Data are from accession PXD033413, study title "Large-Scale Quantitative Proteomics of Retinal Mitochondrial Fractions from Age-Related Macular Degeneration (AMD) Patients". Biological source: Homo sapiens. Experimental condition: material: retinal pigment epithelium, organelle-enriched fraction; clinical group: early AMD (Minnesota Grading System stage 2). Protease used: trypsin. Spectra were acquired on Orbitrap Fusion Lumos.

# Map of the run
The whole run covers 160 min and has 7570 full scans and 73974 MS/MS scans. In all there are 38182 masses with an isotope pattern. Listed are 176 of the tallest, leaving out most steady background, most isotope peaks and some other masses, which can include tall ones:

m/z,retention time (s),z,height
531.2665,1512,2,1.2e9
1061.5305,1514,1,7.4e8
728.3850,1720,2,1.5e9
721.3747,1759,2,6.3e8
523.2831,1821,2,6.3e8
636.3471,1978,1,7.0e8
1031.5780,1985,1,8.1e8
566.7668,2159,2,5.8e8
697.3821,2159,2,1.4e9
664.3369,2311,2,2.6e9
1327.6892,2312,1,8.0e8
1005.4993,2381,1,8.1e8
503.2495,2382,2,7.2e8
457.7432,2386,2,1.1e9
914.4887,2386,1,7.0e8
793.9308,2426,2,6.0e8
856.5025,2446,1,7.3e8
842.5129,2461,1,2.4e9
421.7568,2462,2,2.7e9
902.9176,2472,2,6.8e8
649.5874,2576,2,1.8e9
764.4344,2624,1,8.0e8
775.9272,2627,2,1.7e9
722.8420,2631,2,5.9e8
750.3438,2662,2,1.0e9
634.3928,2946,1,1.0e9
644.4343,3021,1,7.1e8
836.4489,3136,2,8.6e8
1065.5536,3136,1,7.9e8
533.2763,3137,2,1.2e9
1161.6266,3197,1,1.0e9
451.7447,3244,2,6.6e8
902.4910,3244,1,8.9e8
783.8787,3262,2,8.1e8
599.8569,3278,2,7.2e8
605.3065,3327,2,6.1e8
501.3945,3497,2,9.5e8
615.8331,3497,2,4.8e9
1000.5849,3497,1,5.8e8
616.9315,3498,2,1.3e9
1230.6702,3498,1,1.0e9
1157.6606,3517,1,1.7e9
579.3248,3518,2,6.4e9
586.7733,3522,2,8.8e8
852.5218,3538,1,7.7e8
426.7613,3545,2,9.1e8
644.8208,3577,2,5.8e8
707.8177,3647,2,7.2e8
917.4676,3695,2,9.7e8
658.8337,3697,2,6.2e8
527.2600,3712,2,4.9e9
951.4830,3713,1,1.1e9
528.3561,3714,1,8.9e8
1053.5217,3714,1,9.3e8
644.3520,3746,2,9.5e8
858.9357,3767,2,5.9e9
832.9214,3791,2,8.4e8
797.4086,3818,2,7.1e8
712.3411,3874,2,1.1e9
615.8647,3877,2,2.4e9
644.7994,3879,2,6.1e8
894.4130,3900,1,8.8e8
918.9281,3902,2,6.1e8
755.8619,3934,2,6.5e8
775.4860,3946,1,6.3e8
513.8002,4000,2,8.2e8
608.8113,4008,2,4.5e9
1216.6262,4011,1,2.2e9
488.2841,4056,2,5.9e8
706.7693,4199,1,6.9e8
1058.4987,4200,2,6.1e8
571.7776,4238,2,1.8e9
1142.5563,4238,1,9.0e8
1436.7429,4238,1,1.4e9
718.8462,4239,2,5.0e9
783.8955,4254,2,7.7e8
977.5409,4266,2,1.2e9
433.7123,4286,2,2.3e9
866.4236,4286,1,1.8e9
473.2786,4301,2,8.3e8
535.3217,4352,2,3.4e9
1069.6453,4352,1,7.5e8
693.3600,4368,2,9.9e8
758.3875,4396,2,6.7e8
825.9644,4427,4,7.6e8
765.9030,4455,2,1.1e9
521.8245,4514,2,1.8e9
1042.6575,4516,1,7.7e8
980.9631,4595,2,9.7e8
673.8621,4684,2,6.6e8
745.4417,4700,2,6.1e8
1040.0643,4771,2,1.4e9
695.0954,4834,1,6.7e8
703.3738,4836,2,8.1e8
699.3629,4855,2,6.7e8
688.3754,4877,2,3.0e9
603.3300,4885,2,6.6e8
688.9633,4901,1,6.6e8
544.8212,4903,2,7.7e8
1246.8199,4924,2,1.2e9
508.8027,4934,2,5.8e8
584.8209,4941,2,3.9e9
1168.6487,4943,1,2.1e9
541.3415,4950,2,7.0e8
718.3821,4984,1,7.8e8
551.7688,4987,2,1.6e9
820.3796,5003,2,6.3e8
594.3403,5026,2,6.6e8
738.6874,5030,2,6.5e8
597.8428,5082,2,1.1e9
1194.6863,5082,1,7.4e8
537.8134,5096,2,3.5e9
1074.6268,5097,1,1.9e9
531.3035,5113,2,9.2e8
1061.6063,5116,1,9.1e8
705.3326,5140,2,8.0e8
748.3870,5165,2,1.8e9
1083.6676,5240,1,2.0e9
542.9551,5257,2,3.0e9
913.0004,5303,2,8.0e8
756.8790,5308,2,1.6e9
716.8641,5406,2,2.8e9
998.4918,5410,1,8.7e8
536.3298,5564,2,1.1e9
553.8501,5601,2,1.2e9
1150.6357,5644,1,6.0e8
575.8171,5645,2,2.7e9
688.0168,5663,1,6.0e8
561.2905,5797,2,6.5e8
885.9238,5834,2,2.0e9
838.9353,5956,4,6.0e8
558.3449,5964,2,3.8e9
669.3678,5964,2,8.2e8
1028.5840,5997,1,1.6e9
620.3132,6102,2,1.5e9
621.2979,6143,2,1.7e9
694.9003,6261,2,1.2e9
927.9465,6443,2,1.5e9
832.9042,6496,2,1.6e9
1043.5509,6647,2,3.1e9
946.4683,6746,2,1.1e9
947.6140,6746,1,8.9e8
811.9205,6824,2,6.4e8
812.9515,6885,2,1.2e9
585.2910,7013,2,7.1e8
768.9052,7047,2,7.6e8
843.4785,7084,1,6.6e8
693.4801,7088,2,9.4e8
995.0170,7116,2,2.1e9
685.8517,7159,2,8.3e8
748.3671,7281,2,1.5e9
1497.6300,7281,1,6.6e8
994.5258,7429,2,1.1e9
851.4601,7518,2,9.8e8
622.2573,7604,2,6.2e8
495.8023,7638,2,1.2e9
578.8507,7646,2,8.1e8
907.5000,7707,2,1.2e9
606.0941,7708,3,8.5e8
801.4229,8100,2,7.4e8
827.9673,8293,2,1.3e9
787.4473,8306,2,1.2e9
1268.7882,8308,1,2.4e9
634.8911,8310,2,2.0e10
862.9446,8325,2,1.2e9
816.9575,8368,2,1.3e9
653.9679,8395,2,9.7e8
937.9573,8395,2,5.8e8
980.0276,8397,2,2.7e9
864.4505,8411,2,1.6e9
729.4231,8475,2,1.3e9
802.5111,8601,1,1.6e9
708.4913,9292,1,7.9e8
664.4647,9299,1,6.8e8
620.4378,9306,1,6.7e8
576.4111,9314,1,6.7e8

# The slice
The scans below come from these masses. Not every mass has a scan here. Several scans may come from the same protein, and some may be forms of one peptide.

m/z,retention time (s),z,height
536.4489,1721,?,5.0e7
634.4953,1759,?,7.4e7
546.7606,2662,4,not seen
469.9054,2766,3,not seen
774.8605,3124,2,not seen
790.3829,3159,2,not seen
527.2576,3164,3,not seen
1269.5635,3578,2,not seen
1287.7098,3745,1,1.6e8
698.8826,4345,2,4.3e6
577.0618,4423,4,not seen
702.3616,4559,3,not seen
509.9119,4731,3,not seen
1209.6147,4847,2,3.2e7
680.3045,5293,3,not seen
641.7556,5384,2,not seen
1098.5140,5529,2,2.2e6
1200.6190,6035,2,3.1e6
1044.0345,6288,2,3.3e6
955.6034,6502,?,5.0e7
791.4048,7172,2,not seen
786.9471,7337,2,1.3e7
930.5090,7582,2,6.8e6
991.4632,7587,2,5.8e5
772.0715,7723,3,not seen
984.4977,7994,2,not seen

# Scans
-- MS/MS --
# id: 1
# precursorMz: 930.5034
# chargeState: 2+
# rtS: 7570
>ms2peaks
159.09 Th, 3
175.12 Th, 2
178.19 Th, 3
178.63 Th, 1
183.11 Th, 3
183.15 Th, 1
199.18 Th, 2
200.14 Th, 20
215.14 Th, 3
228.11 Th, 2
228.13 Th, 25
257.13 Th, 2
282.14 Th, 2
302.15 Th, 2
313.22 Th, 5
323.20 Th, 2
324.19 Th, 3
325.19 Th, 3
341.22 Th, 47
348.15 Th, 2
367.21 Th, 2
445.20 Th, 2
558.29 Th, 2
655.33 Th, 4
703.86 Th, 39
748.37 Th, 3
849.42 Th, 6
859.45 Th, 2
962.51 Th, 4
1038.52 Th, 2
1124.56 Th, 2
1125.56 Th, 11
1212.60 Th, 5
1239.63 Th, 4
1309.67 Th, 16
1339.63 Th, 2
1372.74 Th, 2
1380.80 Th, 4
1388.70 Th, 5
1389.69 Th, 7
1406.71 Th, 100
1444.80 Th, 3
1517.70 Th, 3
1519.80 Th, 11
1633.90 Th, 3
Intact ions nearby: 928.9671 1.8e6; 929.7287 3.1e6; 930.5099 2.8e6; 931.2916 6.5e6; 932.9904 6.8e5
Leading candidate: NLIIPPSYLTSINQMR
Probability: 99%
Peak annotations:
  1406.71 y12+
  341.22 b3+
  703.86 y12++
  228.13 b2+
  200.14 a2+
  1309.67 y11+
  1519.80 y13+
  1125.56 y9+
  1389.69 y12-NH3+
  849.42 y7+
  1212.60 y10+
  313.22 a3+
  1388.70 y12-H2O+
  962.51 y8+
  655.33 y11++
  324.19 b3-NH3+
  748.37 y6+
  215.14 internal-LT
  348.15 internal-PSY
  175.12 y1+
  282.14 internal-PPS
  558.29 internal-PPSYL
  323.20 b3-H2O+

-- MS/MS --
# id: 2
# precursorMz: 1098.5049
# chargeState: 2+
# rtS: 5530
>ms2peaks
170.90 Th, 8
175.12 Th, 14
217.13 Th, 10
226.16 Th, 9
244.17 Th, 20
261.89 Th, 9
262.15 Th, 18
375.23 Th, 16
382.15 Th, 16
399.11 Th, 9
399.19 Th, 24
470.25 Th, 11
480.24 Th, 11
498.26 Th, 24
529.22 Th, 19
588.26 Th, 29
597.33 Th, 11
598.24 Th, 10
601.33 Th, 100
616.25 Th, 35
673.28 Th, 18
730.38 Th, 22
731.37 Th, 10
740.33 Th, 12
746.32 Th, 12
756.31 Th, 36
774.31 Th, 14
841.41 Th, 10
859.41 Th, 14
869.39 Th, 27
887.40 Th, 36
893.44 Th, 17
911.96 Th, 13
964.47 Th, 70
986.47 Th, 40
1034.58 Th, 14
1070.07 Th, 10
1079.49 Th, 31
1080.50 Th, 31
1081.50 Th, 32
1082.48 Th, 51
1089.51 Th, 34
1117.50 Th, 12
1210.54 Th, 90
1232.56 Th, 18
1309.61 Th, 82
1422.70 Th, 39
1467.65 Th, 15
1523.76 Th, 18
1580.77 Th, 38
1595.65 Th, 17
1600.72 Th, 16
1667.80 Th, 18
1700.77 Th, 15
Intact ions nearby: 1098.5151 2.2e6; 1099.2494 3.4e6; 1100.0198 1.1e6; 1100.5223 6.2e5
Leading candidate: FFD[Dehydrated]HSGTLVMDAYEPEISR
Probability: 85%
Peak annotations:
  601.33 y5+
  1210.54 y10+
  1309.61 y11+
  964.47 y8+
  986.47 b9+
  1422.70 y12+
  1580.77 y14+
  756.31 b7-H2O+
  887.40 b8+
  616.25 b5+
  1089.51 p-H2O++
  1081.50 y9+ 13C2
  1080.50 y9+ 13C
  1079.49 y9+
  588.26 a5+
  869.39 b8-H2O+
  730.38 y6+
  529.22 b4+
  1232.56 b11+
  673.28 b6+
  1667.80 y15+
  262.15 y2+
  1523.76 y13+
  893.44 y7+
  375.23 y3+
  382.15 internal-FD[Dehydrated]H
  774.31 b7+
  175.12 y1+
  859.41 a8+
  1117.50 b10+
  746.32 a7+
  598.24 b5-H2O+

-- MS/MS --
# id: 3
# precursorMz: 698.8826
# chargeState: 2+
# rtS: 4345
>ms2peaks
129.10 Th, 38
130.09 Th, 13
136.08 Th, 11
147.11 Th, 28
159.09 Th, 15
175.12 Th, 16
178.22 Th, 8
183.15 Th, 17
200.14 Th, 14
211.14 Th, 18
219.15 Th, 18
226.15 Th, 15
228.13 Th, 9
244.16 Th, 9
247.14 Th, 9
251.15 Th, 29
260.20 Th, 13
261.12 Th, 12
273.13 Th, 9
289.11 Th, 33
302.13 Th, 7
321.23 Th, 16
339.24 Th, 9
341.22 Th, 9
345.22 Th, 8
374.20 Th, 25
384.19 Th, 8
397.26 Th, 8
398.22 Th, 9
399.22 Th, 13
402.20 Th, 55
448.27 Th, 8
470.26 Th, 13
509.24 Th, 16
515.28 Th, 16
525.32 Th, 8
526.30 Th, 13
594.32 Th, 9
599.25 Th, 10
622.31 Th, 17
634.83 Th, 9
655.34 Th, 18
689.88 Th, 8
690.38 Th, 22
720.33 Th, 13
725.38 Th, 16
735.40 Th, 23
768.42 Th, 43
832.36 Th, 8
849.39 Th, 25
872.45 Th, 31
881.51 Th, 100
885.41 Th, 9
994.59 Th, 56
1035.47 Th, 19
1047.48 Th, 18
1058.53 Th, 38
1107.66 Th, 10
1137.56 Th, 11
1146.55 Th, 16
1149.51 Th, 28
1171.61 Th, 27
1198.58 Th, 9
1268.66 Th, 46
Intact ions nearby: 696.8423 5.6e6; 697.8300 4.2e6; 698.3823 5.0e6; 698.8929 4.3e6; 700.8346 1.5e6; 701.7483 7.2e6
Leading candidate: KPLWFYNTSLK
Probability: 99%
Peak annotations:
  1268.66 y10+
  129.10 y1-H2O+
  1058.53 y8+
  872.45 y7+
  147.11 y1+
  1171.61 y9+
  690.38 p-NH3++
  321.23 b3-H2O+
  725.38 y6+
  159.09 immonium W
  226.15 b2+
  130.09 y1-NH3+
  260.20 y2+
  136.08 immonium Y
  1137.56 b9+
  339.24 b3+
  634.83 y10++
  525.32 b4+
  689.88 p-H2O++

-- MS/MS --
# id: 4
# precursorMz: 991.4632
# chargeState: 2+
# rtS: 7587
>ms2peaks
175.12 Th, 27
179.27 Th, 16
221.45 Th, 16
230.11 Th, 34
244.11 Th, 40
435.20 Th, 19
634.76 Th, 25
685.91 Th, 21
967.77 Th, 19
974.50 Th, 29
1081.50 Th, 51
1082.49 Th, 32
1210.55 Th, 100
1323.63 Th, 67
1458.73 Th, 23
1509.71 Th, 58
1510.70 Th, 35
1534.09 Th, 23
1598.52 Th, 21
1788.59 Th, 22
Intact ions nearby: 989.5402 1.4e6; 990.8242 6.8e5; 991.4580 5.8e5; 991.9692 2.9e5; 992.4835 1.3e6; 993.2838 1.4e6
Leading candidate: GWTQWIEGD[Dehydrated]ELHLEMR
Probability: 30%
Peak annotations:
  1210.55 y10+
  1323.63 y11+
  1509.71 y12+
  1081.50 y9+
  244.11 b2+
  230.11 internal-TQ
  175.12 y1+
  435.20 y3+

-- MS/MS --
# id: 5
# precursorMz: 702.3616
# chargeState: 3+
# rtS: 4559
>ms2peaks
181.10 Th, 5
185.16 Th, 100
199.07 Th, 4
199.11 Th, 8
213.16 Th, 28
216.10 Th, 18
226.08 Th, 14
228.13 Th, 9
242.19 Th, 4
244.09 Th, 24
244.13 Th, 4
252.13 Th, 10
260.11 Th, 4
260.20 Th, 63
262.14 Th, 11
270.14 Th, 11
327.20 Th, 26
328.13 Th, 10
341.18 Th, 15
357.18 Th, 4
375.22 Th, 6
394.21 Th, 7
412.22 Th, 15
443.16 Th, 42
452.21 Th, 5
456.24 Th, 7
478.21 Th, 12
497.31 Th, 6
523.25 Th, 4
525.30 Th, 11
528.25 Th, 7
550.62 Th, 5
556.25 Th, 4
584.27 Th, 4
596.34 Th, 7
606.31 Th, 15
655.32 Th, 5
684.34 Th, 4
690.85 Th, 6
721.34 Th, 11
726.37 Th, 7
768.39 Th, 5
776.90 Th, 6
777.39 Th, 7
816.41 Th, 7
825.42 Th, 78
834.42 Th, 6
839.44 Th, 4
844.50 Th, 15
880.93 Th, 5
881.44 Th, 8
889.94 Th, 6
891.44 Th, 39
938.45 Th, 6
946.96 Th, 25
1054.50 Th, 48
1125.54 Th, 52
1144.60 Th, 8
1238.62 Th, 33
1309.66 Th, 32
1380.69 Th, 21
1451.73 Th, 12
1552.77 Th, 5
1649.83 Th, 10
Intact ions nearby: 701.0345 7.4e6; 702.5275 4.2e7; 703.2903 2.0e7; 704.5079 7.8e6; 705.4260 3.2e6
Leading candidate: VINEPTAAALAYGLDKSEDK
Probability: 99%
Peak annotations:
  185.16 a2+
  825.42 y16++
  1125.54 y10+
  1054.50 y9+
  891.44 y8+
  1238.62 y11+
  1309.66 y12+
  213.16 b2+
  327.20 b3+
  946.96 y18++
  244.09 internal-NE
  1380.69 y13+
  216.10 internal-NE-CO
  412.22 internal-PTAAA
  341.18 internal-PTAA
  606.31 y5+
  226.08 internal-NE-H2O
  478.21 y4+
  1451.73 y14+
  525.30 internal-PTAAAL
  270.14 internal-PTA
  262.14 y2+
  721.34 y6+
  252.13 internal-PTA-H2O
  1649.83 y16+
  228.13 internal-IN
  199.11 internal-PT
  881.44 y17-NH3++
  456.24 b4+
  816.41 y7-H2O+
  726.37 y14++
  777.39 y15++ 13C
  889.94 y17++
  938.45 y18-NH3++
  776.90 y15++
  690.85 y13++
  834.42 y7+
  1552.77 y15+
  181.10 internal-PT-H2O
  880.93 y17-H2O++
  357.18 internal-INE
  244.13 y2-H2O+

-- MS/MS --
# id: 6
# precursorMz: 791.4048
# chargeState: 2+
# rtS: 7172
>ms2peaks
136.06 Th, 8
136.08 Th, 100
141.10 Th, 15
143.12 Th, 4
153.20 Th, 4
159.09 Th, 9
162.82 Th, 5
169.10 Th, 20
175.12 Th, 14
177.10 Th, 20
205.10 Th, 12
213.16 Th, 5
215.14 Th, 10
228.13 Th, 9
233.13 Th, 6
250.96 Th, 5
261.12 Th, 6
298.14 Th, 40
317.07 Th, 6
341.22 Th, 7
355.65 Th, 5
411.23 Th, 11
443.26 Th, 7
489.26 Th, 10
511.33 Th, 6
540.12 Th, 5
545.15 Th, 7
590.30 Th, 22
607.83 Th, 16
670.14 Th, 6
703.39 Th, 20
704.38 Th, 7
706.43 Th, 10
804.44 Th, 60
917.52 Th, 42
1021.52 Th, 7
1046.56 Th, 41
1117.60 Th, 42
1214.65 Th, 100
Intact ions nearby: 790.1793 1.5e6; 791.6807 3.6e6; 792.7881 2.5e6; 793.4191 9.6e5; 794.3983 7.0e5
Leading candidate: GFYPAEITLTWQR
Probability: 99%
Peak annotations:
  1214.65 y10+
  136.08 immonium Y
  804.44 y6+
  1117.60 y9+
  917.52 y7+
  1046.56 y8+
  298.14 internal-PAE
  590.30 y4+
  703.39 y5+
  169.10 internal-PA
  177.10 a2+
  607.83 y10++
  141.10 internal-PA-CO
  175.12 y1+
  205.10 b2+
  411.23 internal-PAEI
  489.26 y3+
  215.14 internal-IT
  159.09 immonium W
  261.12 internal-YP
  233.13 internal-YP-CO

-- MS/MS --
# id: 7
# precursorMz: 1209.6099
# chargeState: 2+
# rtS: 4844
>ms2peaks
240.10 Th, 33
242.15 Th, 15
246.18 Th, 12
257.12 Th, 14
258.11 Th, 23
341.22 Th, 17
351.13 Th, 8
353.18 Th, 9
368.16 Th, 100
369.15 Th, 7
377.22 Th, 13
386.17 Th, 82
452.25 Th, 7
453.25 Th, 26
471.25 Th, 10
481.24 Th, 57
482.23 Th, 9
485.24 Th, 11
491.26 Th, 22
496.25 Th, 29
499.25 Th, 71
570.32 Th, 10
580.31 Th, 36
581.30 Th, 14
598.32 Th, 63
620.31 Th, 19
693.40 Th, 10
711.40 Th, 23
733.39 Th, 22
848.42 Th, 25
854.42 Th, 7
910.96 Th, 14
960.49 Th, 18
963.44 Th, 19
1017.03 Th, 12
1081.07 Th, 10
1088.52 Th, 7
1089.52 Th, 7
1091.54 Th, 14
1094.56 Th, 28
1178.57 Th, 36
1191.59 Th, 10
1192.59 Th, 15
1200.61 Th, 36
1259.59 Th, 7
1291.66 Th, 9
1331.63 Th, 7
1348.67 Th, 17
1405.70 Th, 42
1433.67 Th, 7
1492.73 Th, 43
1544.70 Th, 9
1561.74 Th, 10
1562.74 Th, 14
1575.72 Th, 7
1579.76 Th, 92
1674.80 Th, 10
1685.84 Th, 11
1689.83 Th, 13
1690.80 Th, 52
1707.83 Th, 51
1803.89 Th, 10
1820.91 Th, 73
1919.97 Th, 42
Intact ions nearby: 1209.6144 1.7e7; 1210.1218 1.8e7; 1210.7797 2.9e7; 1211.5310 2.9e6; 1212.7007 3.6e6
Leading candidate: EQQIVIQSSGGLSKDDIENMVK
Probability: 99%
Peak annotations:
  368.16 b3-H2O+
  1579.76 y15+
  386.17 b3+
  1820.91 y17+
  499.25 b4+
  598.32 b5+
  481.24 b4-H2O+
  1690.80 y16-NH3+
  1707.83 y16+
  1492.73 y14+
  1405.70 y13+
  1919.97 y18+
  1200.61 p-H2O++
  1178.57 y10+
  580.31 b5-H2O+
  240.10 b2-H2O+
  848.42 y7+
  258.11 b2+
  711.40 b6+
  491.26 y4+
  733.39 y6+
  963.44 y8+
  620.31 y5+
  960.49 y18++
  341.22 internal-QIV
  1348.67 y12+
  242.15 internal-QI
  257.12 internal-QQ
  1562.74 y15-NH3+
  1091.54 y9+
  910.96 y17++
  377.22 y3+
  1689.83 y16-H2O+
  246.18 y2+
  1017.03 y19++
  1685.84 b16+
  1803.89 y17-NH3+
  1081.07 y20++
  570.32 a5+
  693.40 b6-H2O+
  471.25 a4+
  1291.66 y11+
  854.42 y16++

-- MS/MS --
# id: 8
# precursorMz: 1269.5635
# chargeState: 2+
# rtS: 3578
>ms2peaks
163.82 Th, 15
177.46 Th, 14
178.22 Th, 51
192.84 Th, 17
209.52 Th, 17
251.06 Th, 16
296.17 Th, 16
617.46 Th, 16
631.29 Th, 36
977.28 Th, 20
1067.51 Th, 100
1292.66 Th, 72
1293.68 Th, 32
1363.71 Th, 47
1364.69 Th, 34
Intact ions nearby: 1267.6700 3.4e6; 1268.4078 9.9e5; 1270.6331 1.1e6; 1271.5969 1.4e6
Leading candidate: EDEEEDDDVVAPKPPIEPEEEK
Probability: 60%
Peak annotations:
  1067.51 y9+
  1292.66 y11+
  1363.71 y12+
  631.29 y5+
  977.28 b8+

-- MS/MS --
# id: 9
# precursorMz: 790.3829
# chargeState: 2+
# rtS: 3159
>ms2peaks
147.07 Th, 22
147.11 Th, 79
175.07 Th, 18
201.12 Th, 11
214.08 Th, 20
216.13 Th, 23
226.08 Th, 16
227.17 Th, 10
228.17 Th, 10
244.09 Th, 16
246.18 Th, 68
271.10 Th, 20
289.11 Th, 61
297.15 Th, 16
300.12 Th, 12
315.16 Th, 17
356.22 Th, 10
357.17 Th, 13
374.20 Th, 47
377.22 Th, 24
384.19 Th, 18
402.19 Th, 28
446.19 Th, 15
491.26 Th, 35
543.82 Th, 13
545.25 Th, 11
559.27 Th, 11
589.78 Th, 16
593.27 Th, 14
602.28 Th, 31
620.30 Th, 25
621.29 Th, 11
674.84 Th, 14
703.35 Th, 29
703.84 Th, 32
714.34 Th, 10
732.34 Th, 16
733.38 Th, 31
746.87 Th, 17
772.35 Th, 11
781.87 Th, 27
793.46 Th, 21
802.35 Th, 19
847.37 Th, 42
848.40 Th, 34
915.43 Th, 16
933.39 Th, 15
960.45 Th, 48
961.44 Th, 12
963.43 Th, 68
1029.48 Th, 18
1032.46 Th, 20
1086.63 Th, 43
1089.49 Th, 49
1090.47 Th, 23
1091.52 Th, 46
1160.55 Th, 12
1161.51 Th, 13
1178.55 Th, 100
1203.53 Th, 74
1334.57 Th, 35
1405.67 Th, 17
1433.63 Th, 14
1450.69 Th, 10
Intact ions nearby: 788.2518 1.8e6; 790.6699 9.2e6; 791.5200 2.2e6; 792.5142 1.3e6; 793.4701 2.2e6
Relative to scan 7, this peptide measures about 838.45 Da lighter. The peaks in common include scan 7's y3+, y4+, y5+, y6+, y7+, y8+, y9+ and y10+. Moved by the same mass: scan 7's b16+ to 847.37 (b9+ here).
Leading candidate: SSGGLSKDDIENMVK
Probability: 99%
Peak annotations:
  1178.55 y10+
  147.11 y1+
  1203.53 b12+
  963.43 y8+
  246.18 y2+
  289.11 b4+
  1089.49 b11+
  960.45 b10+
  374.20 a5+
  1091.52 y9+
  847.37 b9+
  491.26 y4+
  1334.57 b13+
  848.40 y7+
  703.84 y13++ 13C
  733.38 y6+
  602.28 b12++
  703.35 y13++
  402.19 b5+
  781.87 p-NH3++
  620.30 y5+
  377.22 y3+
  216.13 internal-SK
  147.07 a2+
  214.08 b3-H2O+
  271.10 b4-H2O+
  384.19 b5-H2O+
  175.07 b2+
  315.16 internal-SGGL
  746.87 y14++
  1405.67 y13+
  732.34 b8+
  226.08 internal-EN-H2O
  589.78 y10++
  244.09 internal-EN
  674.84 y12++
  593.27 b12-H2O++
  1433.63 b14+
  357.17 internal-IEN
  1160.55 y10-H2O+
  545.25 b11++
  201.12 internal-LS
  228.17 y2-H2O+
  714.34 b8-H2O+

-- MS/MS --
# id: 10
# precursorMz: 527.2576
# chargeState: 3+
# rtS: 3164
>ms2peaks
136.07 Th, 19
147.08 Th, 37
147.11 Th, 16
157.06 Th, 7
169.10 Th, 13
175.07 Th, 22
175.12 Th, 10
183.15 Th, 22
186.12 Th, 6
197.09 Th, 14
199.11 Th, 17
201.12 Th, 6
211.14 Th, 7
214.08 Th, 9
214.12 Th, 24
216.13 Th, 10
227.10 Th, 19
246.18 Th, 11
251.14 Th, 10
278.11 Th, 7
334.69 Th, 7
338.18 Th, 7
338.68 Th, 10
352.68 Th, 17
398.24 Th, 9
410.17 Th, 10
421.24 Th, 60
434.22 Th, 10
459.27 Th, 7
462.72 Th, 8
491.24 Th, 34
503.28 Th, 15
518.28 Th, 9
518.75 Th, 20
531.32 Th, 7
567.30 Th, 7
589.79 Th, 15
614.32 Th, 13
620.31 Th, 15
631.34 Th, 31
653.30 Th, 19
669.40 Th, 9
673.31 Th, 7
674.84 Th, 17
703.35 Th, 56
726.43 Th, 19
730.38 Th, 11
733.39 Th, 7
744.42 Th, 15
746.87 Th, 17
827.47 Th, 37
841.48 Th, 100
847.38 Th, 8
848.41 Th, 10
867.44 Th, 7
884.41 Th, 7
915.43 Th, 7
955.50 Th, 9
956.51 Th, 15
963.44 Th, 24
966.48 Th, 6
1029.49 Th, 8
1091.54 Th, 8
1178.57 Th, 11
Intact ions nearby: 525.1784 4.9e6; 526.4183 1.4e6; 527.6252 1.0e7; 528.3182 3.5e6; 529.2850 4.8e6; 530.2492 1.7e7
The same neutral mass as scan 9, in a different charge state and at about the same time. Shared peaks include that scan's y7+, y8+, y9+, y10+, y10++, y12++, y13++ and y14++.
Leading candidate: SSGGLSKDDIENMVK
Probability: 99%
Peak annotations:
  703.35 y13++
  147.08 a2+
  963.44 y8+
  175.07 b2+
  746.87 y14++
  674.84 y12++
  147.11 y1+
  620.31 y5+
  589.79 y10++
  1178.57 y10+
  246.18 y2+
  848.41 y7+
  214.08 b3-H2O+
  847.38 b9+
  1091.54 y9+
  733.39 y6+
  157.06 b2-H2O+

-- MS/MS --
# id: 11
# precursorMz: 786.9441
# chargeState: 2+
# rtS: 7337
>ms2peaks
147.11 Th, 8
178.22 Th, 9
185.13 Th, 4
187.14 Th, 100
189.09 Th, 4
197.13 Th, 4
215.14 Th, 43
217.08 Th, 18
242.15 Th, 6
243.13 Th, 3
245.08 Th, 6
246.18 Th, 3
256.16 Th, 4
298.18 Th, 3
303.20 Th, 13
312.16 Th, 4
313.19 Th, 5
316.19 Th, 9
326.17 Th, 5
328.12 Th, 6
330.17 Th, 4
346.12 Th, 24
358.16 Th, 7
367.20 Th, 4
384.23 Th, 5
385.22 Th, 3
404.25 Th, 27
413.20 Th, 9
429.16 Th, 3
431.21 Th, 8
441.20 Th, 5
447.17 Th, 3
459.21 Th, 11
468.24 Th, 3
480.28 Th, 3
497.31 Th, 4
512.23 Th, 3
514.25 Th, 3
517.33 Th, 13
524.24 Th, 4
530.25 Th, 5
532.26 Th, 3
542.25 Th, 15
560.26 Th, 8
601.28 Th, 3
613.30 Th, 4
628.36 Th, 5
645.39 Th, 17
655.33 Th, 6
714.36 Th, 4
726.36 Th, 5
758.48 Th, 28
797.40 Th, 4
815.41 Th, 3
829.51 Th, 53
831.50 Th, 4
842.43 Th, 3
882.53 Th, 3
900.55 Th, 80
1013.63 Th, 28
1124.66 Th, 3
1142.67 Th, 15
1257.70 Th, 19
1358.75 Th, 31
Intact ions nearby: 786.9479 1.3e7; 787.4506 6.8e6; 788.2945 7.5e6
Leading candidate: TLTDELAALQITGVK
Probability: 99%
Peak annotations:
  187.14 a2+
  900.55 y9+
  829.51 y8+
  215.14 b2+
  1358.75 y13+
  758.48 y7+
  1013.63 y10+
  404.25 y4+
  346.12 internal-TDE
  1257.70 y12+
  217.08 internal-TD
  645.39 y6+
  542.25 b5-H2O+
  1142.67 y11+
  303.20 y3+
  517.33 y5+
  459.21 internal-LTDE
  316.19 b3+
  413.20 b4-H2O+
  147.11 y1+
  560.26 b5+
  431.21 b4+
  358.16 internal-DEL
  245.08 internal-DE
  655.33 b6-H2O+
  328.12 internal-TDE-H2O
  242.15 internal-LQ
  313.19 internal-ALQ
  628.36 y6-NH3+
  384.23 internal-AALQ
  726.36 b7-H2O+
  189.09 internal-TD-CO
  797.40 b8-H2O+
  256.16 internal-LAA
  197.13 b2-H2O+
  330.17 internal-LTD
  312.16 internal-LTD-H2O
  185.13 internal-LA
  532.26 a5+
  298.18 b3-H2O+
  243.13 internal-EL
  246.18 y2+
  1124.66 y11-H2O+
  815.41 b8+

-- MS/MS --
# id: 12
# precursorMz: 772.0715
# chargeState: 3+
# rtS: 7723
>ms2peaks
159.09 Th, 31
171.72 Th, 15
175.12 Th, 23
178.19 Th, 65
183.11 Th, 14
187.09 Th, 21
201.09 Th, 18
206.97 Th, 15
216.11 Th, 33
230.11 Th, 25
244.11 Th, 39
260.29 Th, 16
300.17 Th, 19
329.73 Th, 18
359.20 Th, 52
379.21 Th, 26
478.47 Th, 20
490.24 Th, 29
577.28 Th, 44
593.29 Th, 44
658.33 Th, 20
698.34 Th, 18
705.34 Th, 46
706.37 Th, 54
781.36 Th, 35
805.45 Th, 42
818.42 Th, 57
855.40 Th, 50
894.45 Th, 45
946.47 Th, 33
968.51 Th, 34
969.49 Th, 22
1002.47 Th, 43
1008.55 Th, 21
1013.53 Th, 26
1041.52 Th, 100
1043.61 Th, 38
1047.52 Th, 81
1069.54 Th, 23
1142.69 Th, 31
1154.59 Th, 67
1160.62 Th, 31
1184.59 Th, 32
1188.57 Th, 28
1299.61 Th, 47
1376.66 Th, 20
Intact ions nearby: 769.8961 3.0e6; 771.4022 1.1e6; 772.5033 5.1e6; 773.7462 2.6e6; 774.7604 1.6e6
Leading candidate: LQHIC[Carbamidomethyl]ELFIITQLQSMPSR
Probability: 99%
Peak annotations:
  1041.52 b8+
  1047.52 y9+
  1154.59 b9+
  818.42 y7+
  359.20 y3+
  705.34 y6+
  894.45 b7+
  577.28 y5+
  805.45 b13++
  781.36 b6+
  968.51 y16++
  946.47 y8+
  1160.62 y10+
  490.24 y4+
  379.21 b3+
  1013.53 a8+
  230.11 internal-TQ
  175.12 y1+
  969.49 b16-H2O++

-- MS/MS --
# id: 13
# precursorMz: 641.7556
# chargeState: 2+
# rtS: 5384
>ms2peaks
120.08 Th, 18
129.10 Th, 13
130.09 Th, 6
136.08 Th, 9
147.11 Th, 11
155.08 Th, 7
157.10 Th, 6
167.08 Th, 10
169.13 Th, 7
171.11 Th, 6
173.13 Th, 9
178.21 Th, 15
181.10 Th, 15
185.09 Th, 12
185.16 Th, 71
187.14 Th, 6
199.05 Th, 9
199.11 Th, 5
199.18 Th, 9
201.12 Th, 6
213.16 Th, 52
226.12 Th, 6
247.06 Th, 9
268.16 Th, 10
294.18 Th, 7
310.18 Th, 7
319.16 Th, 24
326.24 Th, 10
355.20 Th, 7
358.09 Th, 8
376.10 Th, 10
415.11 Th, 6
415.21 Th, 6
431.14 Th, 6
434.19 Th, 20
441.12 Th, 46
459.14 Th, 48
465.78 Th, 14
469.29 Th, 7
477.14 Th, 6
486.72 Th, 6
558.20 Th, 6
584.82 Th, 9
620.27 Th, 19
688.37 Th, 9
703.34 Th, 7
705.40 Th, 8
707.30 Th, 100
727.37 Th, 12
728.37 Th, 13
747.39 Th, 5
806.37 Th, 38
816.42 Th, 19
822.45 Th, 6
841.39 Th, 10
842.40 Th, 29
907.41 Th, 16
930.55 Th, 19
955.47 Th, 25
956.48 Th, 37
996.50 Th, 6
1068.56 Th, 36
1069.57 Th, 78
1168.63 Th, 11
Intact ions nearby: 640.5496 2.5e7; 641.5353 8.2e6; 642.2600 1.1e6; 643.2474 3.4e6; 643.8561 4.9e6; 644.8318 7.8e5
Leading candidate: C[Pyro-carbamidomethyl]MTTVSWDGDK
Probability: 75%
Peak annotations:
  707.30 y6+
  459.14 b4-H2O+
  806.37 y7+
  319.16 y3+
  434.19 y4+
  620.27 y5+
  907.41 y8+
  129.10 y1-H2O+
  147.11 y1+
  376.10 b3+
  247.06 a2+
  358.09 b3-H2O+
  130.09 y1-NH3+
  477.14 b4+
  558.20 b5-H2O+

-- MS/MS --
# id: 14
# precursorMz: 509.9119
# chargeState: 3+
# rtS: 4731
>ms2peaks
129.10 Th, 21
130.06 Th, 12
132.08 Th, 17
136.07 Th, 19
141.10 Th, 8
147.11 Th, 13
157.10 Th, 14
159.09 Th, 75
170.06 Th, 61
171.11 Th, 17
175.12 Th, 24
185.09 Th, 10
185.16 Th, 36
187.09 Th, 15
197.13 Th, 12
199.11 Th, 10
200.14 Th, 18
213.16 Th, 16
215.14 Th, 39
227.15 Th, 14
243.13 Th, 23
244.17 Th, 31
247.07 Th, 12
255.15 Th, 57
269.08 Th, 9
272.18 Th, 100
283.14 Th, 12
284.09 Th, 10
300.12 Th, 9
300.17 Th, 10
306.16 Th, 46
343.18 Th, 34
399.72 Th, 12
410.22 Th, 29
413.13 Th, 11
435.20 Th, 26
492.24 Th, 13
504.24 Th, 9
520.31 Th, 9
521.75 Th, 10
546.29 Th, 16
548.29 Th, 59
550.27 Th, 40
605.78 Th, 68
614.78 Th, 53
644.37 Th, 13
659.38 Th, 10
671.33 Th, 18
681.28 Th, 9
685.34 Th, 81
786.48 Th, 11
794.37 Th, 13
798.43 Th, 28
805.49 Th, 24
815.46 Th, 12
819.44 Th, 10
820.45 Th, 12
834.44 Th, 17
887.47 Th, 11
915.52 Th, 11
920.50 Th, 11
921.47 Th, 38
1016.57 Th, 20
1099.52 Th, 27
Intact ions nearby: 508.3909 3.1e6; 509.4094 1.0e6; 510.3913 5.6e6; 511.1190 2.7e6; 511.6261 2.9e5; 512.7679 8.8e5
Leading candidate: WIEGDELHLEMR
Probability: 99%
Peak annotations:
  272.18 a2+
  685.34 y5+
  159.09 immonium W
  605.78 y10-H2O++
  548.29 y4+
  614.78 y10++
  306.16 y2+
  550.27 y9++
  215.14 internal-IE-CO
  343.18 y5++
  798.43 y6+
  1099.52 y9+
  435.20 y3+
  175.12 y1+
  243.13 internal-IE
  671.33 y11++
  399.72 y6++
  300.17 b2+
  521.75 y8++
  504.24 p-NH3+++

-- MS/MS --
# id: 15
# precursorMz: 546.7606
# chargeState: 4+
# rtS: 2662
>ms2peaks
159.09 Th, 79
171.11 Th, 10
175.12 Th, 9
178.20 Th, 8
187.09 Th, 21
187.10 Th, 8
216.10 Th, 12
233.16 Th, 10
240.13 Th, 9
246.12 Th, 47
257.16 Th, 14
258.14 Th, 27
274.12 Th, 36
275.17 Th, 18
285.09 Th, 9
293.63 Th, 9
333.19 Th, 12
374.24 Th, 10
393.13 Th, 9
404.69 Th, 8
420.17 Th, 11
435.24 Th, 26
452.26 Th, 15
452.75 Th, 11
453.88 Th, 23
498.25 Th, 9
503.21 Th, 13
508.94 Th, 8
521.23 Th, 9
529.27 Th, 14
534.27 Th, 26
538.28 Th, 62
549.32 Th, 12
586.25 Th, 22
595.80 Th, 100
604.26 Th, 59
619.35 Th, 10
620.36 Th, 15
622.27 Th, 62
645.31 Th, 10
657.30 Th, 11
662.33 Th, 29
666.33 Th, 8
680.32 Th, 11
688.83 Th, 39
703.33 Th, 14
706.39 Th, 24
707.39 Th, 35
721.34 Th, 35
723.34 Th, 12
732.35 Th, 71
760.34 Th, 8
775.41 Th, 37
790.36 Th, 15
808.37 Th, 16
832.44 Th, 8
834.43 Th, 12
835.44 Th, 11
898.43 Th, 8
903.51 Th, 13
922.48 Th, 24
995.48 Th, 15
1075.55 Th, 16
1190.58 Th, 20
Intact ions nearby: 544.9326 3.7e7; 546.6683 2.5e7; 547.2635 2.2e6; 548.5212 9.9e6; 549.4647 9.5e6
Leading candidate: KC[Carbamidomethyl]MTTVSWDGDKLQC[Carbamidomethyl]VQK
Probability: 99%
Peak annotations:
  595.80 y10++
  159.09 immonium W
  732.35 y12++
  622.27 b5+
  538.28 y9++
  246.12 internal-SW-CO
  688.83 y11++
  775.41 y6+
  274.12 internal-SW
  721.34 b6+
  662.33 y5+
  258.14 y2-NH3+
  534.27 y4+
  1190.58 y10+
  275.17 y2+
  808.37 b7+
  1075.55 y9+
  452.26 y7++
  790.36 b7-H2O+
  257.16 y2-H2O+
  703.33 b6-H2O+
  903.51 y7+
  503.21 b4-H2O+
  723.34 y12-H2O++
  680.32 y11-NH3++
  420.17 b3+
  374.24 y3+
  645.31 y5-NH3+
  521.23 b4+
  393.13 internal-C[Carbamidomethyl]MT
  404.69 b7++

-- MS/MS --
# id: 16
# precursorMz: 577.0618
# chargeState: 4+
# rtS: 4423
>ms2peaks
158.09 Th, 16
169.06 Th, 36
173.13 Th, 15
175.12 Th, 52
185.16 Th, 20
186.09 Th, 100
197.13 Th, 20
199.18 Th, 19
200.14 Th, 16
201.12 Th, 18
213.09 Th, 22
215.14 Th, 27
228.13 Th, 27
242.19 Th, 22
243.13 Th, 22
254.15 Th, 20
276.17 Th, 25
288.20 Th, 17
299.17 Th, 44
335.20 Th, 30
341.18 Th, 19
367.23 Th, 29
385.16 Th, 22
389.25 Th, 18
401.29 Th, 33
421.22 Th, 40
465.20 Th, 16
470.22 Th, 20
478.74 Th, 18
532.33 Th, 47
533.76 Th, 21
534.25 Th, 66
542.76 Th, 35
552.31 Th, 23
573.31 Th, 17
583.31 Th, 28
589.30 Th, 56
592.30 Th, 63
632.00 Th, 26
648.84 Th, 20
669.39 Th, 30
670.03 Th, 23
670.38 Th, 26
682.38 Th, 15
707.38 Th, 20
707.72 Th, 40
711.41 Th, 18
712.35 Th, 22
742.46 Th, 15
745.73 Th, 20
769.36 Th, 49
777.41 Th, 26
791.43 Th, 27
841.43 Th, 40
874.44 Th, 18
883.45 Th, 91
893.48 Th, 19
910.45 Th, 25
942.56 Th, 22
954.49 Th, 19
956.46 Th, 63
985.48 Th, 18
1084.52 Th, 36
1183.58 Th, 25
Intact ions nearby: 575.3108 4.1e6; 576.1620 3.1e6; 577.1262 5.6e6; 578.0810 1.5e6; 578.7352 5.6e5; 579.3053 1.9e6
Leading candidate: ANLLKPDKEIVQDGDHMIIR
Probability: 99%
Peak annotations:
  186.09 b2+
  883.45 y15++
  534.25 y9-NH3++
  592.30 y10++
  956.46 y8+
  589.30 y15+++
  175.12 y1+
  532.33 y4+
  299.17 b3+
  421.22 y7++
  707.72 y18+++ 13C
  841.43 y7+
  1084.52 y9+
  169.06 b2-NH3+
  542.76 y9++
  401.29 y3+
  335.20 y5++
  669.39 y5+
  583.31 internal-PDKEI
  228.13 internal-NL
  215.14 internal-EI-CO
  632.00 y16+++
  777.41 y13++
  1183.58 y10+
  243.13 internal-EI
  242.19 internal-LK
  213.09 internal-PD
  533.76 y9-H2O++
  470.22 y8-NH3++
  707.38 y18+++
  648.84 y11++
  341.18 internal-KPD
  478.74 y8++
  874.44 y15-H2O++
  288.20 y2+
  200.14 internal-NL-CO
  158.09 a2+
  682.38 internal-PDKEIV

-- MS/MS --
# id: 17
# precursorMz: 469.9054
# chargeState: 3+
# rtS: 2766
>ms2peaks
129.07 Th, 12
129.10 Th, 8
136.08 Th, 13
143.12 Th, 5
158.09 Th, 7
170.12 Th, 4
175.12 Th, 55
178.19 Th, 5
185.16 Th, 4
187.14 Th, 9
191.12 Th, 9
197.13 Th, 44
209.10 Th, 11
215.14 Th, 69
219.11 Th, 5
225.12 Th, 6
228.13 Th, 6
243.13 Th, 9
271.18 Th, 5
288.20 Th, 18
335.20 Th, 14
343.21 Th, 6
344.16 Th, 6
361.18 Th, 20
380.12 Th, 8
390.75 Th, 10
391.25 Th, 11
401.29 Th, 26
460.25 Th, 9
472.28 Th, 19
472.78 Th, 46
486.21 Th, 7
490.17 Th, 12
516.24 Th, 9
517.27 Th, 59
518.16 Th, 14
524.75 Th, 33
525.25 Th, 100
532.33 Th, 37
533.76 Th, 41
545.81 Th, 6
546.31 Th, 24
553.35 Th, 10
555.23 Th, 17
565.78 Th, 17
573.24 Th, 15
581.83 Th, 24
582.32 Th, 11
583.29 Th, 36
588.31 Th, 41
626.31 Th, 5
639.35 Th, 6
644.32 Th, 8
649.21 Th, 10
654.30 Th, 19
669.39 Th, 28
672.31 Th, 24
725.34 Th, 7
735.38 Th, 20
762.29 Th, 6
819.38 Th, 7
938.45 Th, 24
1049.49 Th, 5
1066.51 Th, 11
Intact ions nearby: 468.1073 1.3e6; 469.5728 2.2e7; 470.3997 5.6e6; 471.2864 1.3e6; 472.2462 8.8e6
Leading candidate: EIVQD[Dehydrated]GDHMIIR
Probability: 45%
Lower-ranked matches: EIVQDGD[Dehydrated]HMIIR (confidence 40%)
Peak annotations for the first candidate:
  525.25 y9-NH3++
  215.14 a2+
  175.12 y1+
  533.76 y9++
  532.33 y4+
  583.29 y10++
  524.75 y9-H2O++
  669.39 y5+
  401.29 y3+
  938.45 y8+
  288.20 y2+
  335.20 y5++
  1066.51 y9+
  243.13 b2+
  158.09 y1-NH3+
  228.13 internal-VQ
  225.12 b2-H2O+
  1049.49 y9-NH3+
  271.18 y2-NH3+

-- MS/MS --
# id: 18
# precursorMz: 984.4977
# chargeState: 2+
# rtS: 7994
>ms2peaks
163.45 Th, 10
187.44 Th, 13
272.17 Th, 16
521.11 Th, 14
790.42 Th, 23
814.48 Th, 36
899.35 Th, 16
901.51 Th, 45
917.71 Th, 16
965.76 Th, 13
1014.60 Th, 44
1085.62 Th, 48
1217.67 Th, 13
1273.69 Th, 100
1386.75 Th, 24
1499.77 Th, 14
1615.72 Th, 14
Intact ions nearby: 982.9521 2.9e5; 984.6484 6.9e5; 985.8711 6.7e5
Leading candidate: YGMTEIGMALSGPLTTAVR
Probability: 90%
Peak annotations:
  1273.69 y13+
  1085.62 y11+
  901.51 y9+
  1014.60 y10+
  814.48 y8+
  1386.75 y14+

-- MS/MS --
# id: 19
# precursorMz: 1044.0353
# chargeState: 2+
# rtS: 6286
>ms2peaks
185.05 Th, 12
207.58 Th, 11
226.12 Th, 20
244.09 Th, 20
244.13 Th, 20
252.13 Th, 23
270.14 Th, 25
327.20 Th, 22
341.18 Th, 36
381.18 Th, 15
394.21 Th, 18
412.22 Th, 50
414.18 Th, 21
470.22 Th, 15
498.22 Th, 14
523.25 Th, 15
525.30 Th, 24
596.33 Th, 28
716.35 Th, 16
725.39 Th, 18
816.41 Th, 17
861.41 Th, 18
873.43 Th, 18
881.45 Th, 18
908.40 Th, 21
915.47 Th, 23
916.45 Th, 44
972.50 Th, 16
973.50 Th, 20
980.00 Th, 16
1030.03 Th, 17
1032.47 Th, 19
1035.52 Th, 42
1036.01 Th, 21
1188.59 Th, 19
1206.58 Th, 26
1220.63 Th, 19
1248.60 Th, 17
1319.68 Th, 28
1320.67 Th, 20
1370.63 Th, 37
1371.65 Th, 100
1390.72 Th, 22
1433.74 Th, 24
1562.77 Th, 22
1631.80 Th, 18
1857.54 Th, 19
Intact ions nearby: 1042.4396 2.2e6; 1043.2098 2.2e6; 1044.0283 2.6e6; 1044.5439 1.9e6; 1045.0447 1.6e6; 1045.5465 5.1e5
Leading candidate: no confident match

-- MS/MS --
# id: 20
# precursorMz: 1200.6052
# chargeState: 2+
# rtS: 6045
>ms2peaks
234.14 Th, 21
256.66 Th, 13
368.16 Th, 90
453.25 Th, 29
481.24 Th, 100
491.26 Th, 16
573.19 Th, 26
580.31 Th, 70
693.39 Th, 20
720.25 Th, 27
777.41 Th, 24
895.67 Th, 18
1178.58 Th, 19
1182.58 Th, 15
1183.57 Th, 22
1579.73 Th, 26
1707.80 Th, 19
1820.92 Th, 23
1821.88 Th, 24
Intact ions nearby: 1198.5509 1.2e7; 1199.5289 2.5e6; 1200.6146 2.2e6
Leading candidate: [Glu->pyro-Glu]-EQQIVIQSSGGLSKDDIENMVK
Probability: 40%
Peak annotations:
  481.24 b4+
  368.16 b3+
  580.31 b5+
  453.25 a4+
  1579.73 y15+
  1820.92 y17+
  693.39 b6+
  1178.58 y10+
  1707.80 y16+
  491.26 y4+

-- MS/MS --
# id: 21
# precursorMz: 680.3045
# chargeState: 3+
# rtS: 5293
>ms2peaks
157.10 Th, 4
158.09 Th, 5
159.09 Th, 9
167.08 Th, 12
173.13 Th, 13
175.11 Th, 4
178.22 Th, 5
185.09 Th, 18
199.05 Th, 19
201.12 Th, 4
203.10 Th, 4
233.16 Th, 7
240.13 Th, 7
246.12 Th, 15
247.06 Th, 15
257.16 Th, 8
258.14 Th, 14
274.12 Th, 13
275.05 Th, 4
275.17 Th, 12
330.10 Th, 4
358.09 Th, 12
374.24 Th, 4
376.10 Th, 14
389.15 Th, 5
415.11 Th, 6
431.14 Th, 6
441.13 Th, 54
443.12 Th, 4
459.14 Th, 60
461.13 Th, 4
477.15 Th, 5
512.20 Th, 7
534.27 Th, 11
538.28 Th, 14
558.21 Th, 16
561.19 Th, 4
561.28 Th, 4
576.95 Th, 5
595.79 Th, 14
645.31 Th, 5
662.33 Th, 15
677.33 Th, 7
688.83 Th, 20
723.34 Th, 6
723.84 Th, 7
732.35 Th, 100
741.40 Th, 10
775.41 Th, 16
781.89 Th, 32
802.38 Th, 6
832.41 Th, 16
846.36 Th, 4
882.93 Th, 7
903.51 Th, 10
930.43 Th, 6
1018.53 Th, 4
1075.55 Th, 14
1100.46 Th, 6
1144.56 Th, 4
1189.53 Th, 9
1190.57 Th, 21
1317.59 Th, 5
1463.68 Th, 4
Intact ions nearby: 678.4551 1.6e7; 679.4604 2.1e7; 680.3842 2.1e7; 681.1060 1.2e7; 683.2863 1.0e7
Relative to scan 15, the neutral mass is about 145.12 Da lighter. The peaks in common include scan 15's y6+, y7+, y9+, y9++, y10+, y10++, y11++ and y12++. Moved by the same mass: scan 15's b3+ to 275.05 (b2+ here), b4+ to 376.10 (b3+ here), b5+ to 477.15 (b4+ here).
Leading candidate: C[Pyro-carbamidomethyl]MTTVSWDGDKLQC[Carbamidomethyl]VQK
Probability: 75%
Peak annotations:
  732.35 y12++
  459.14 b4-H2O+
  781.89 y13++
  1190.57 y10+
  688.83 y11++
  185.09 internal-TT-H2O
  775.41 y6+
  558.21 b5-H2O+
  832.41 y14++
  246.12 internal-SW-CO
  247.06 a2+
  662.33 y5+
  376.10 b3+
  1075.55 y9+
  538.28 y9++
  595.79 y10++
  258.14 y2-NH3+
  274.12 internal-SW
  173.13 internal-TV-CO
  358.09 b3-H2O+
  275.17 y2+
  534.27 y4+
  903.51 y7+
  159.09 immonium W
  257.16 y2-H2O+
  882.93 y15++
  723.84 y12-NH3++
  723.34 y12-H2O++
  645.31 y5-NH3+
  477.15 b4+
  389.15 internal-SWD
  175.11 internal-TT-CO
  203.10 internal-TT
  201.12 internal-TV
  275.05 b2+
  374.24 y3+
  1018.53 y8+
  1463.68 y12+

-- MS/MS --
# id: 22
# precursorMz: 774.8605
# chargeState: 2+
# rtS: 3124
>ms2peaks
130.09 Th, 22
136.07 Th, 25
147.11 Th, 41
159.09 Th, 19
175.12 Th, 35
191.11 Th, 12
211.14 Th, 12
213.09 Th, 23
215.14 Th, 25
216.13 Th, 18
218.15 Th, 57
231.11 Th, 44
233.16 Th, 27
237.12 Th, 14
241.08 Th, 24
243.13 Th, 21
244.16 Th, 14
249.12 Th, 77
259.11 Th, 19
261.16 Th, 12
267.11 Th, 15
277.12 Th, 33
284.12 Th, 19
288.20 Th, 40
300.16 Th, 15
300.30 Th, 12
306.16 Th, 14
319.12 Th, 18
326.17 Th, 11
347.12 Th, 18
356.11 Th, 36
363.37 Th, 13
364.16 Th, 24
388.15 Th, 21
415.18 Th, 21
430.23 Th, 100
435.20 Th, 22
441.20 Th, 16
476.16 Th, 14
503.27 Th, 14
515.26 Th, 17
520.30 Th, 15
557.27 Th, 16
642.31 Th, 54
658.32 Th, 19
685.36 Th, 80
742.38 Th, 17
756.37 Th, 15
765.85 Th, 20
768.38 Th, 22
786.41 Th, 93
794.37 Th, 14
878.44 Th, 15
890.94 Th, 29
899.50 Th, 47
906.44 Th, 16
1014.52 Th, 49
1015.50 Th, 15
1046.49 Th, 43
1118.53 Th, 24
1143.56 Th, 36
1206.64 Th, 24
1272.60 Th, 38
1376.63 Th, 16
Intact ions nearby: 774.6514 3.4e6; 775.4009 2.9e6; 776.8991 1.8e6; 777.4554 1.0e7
Leading candidate: EFEEDLTGID[Dehydrated]DRK
Probability: 40%
Lower-ranked matches: EFEEDLTGIDD[Dehydrated]RK (confidence 40%)
Peak annotations for the first candidate:
  786.41 y7+
  685.36 y6+
  249.12 a2+
  1014.52 y9+
  899.50 y8+
  147.11 y1+
  1272.60 y11+
  1143.56 y10+
  277.12 b2+
  130.09 y1-NH3+
  388.15 b3-H2O+
  765.85 p-H2O++
  259.11 b2-H2O+
  515.26 y4+

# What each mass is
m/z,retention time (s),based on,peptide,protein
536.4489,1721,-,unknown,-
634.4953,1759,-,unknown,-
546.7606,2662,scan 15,KC[Carbamidomethyl]MTTVSWDGDKLQC[Carbamidomethyl]VQK,RBP1
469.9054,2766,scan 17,EIVQD[Dehydrated]GDHMIIR (site uncertain),RBP1
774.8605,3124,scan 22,EFEEDLTGID[Dehydrated]DRK (site uncertain),RBP1
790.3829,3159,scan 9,SSGGLSKDDIENMVK,HSPA9
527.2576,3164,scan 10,SSGGLSKDDIENMVK,HSPA9
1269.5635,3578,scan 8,EDEEEDDDVVAPKPPIEPEEEK (uncertain),"DYNC1I2, if the peptide is right"
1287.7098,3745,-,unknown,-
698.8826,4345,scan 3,KPLWFYNTSLK,RHOBTB3
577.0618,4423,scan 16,ANLLKPDKEIVQDGDHMIIR,RBP1
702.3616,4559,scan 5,VINEPTAAALAYGLDKSEDK,HSPA9
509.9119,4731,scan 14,WIEGDELHLEMR,RBP1
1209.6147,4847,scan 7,EQQIVIQSSGGLSKDDIENMVK,HSPA9
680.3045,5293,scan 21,C[Pyro-carbamidomethyl]MTTVSWDGDKLQC[Carbamidomethyl]VQK (uncertain),"RBP1, if the peptide is right"
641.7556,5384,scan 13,C[Pyro-carbamidomethyl]MTTVSWDGDK (uncertain),"RBP1, if the peptide is right"
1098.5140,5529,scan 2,FFD[Dehydrated]HSGTLVMDAYEPEISR,SPCS2
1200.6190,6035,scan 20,[Glu->pyro-Glu]-EQQIVIQSSGGLSKDDIENMVK (only a guess),"HSPA9, if the peptide is right"
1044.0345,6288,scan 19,unknown,-
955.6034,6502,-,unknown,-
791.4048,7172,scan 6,GFYPAEITLTWQR,HLA-C (or a close relative)
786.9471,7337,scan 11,TLTDELAALQITGVK,HSD17B11
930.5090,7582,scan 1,NLIIPPSYLTSINQMR,DGKE
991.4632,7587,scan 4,GWTQWIEGD[Dehydrated]ELHLEMR (only a guess),"RBP1, if the peptide is right"
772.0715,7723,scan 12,LQHIC[Carbamidomethyl]ELFIITQLQSMPSR,RHOBTB3
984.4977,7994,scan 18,YGMTEIGMALSGPLTTAVR,ACSF3

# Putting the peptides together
- Scans 3 and 12: 2 peptides of Rho-related BTB domain-containing protein 3 (RHOBTB3, O94955). These scans cover residues 401-411 and 506-524 of its 611 residues.
- Scans 5, 7, 9 and 10: 3 peptides of Stress-70 protein, mitochondrial (HSPA9, P38646). These scans cover residues 219-238 and 542-563 of its 679 residues. Scan 20 may belong here too.
- Scans 14, 15, 16, 17 and 22: 5 peptides of Retinol-binding protein 1 (RBP1, P09455). These scans cover residues 34-53, 70-99 and 110-121 of its 135 residues. Scans 4, 13 and 21 may belong here too.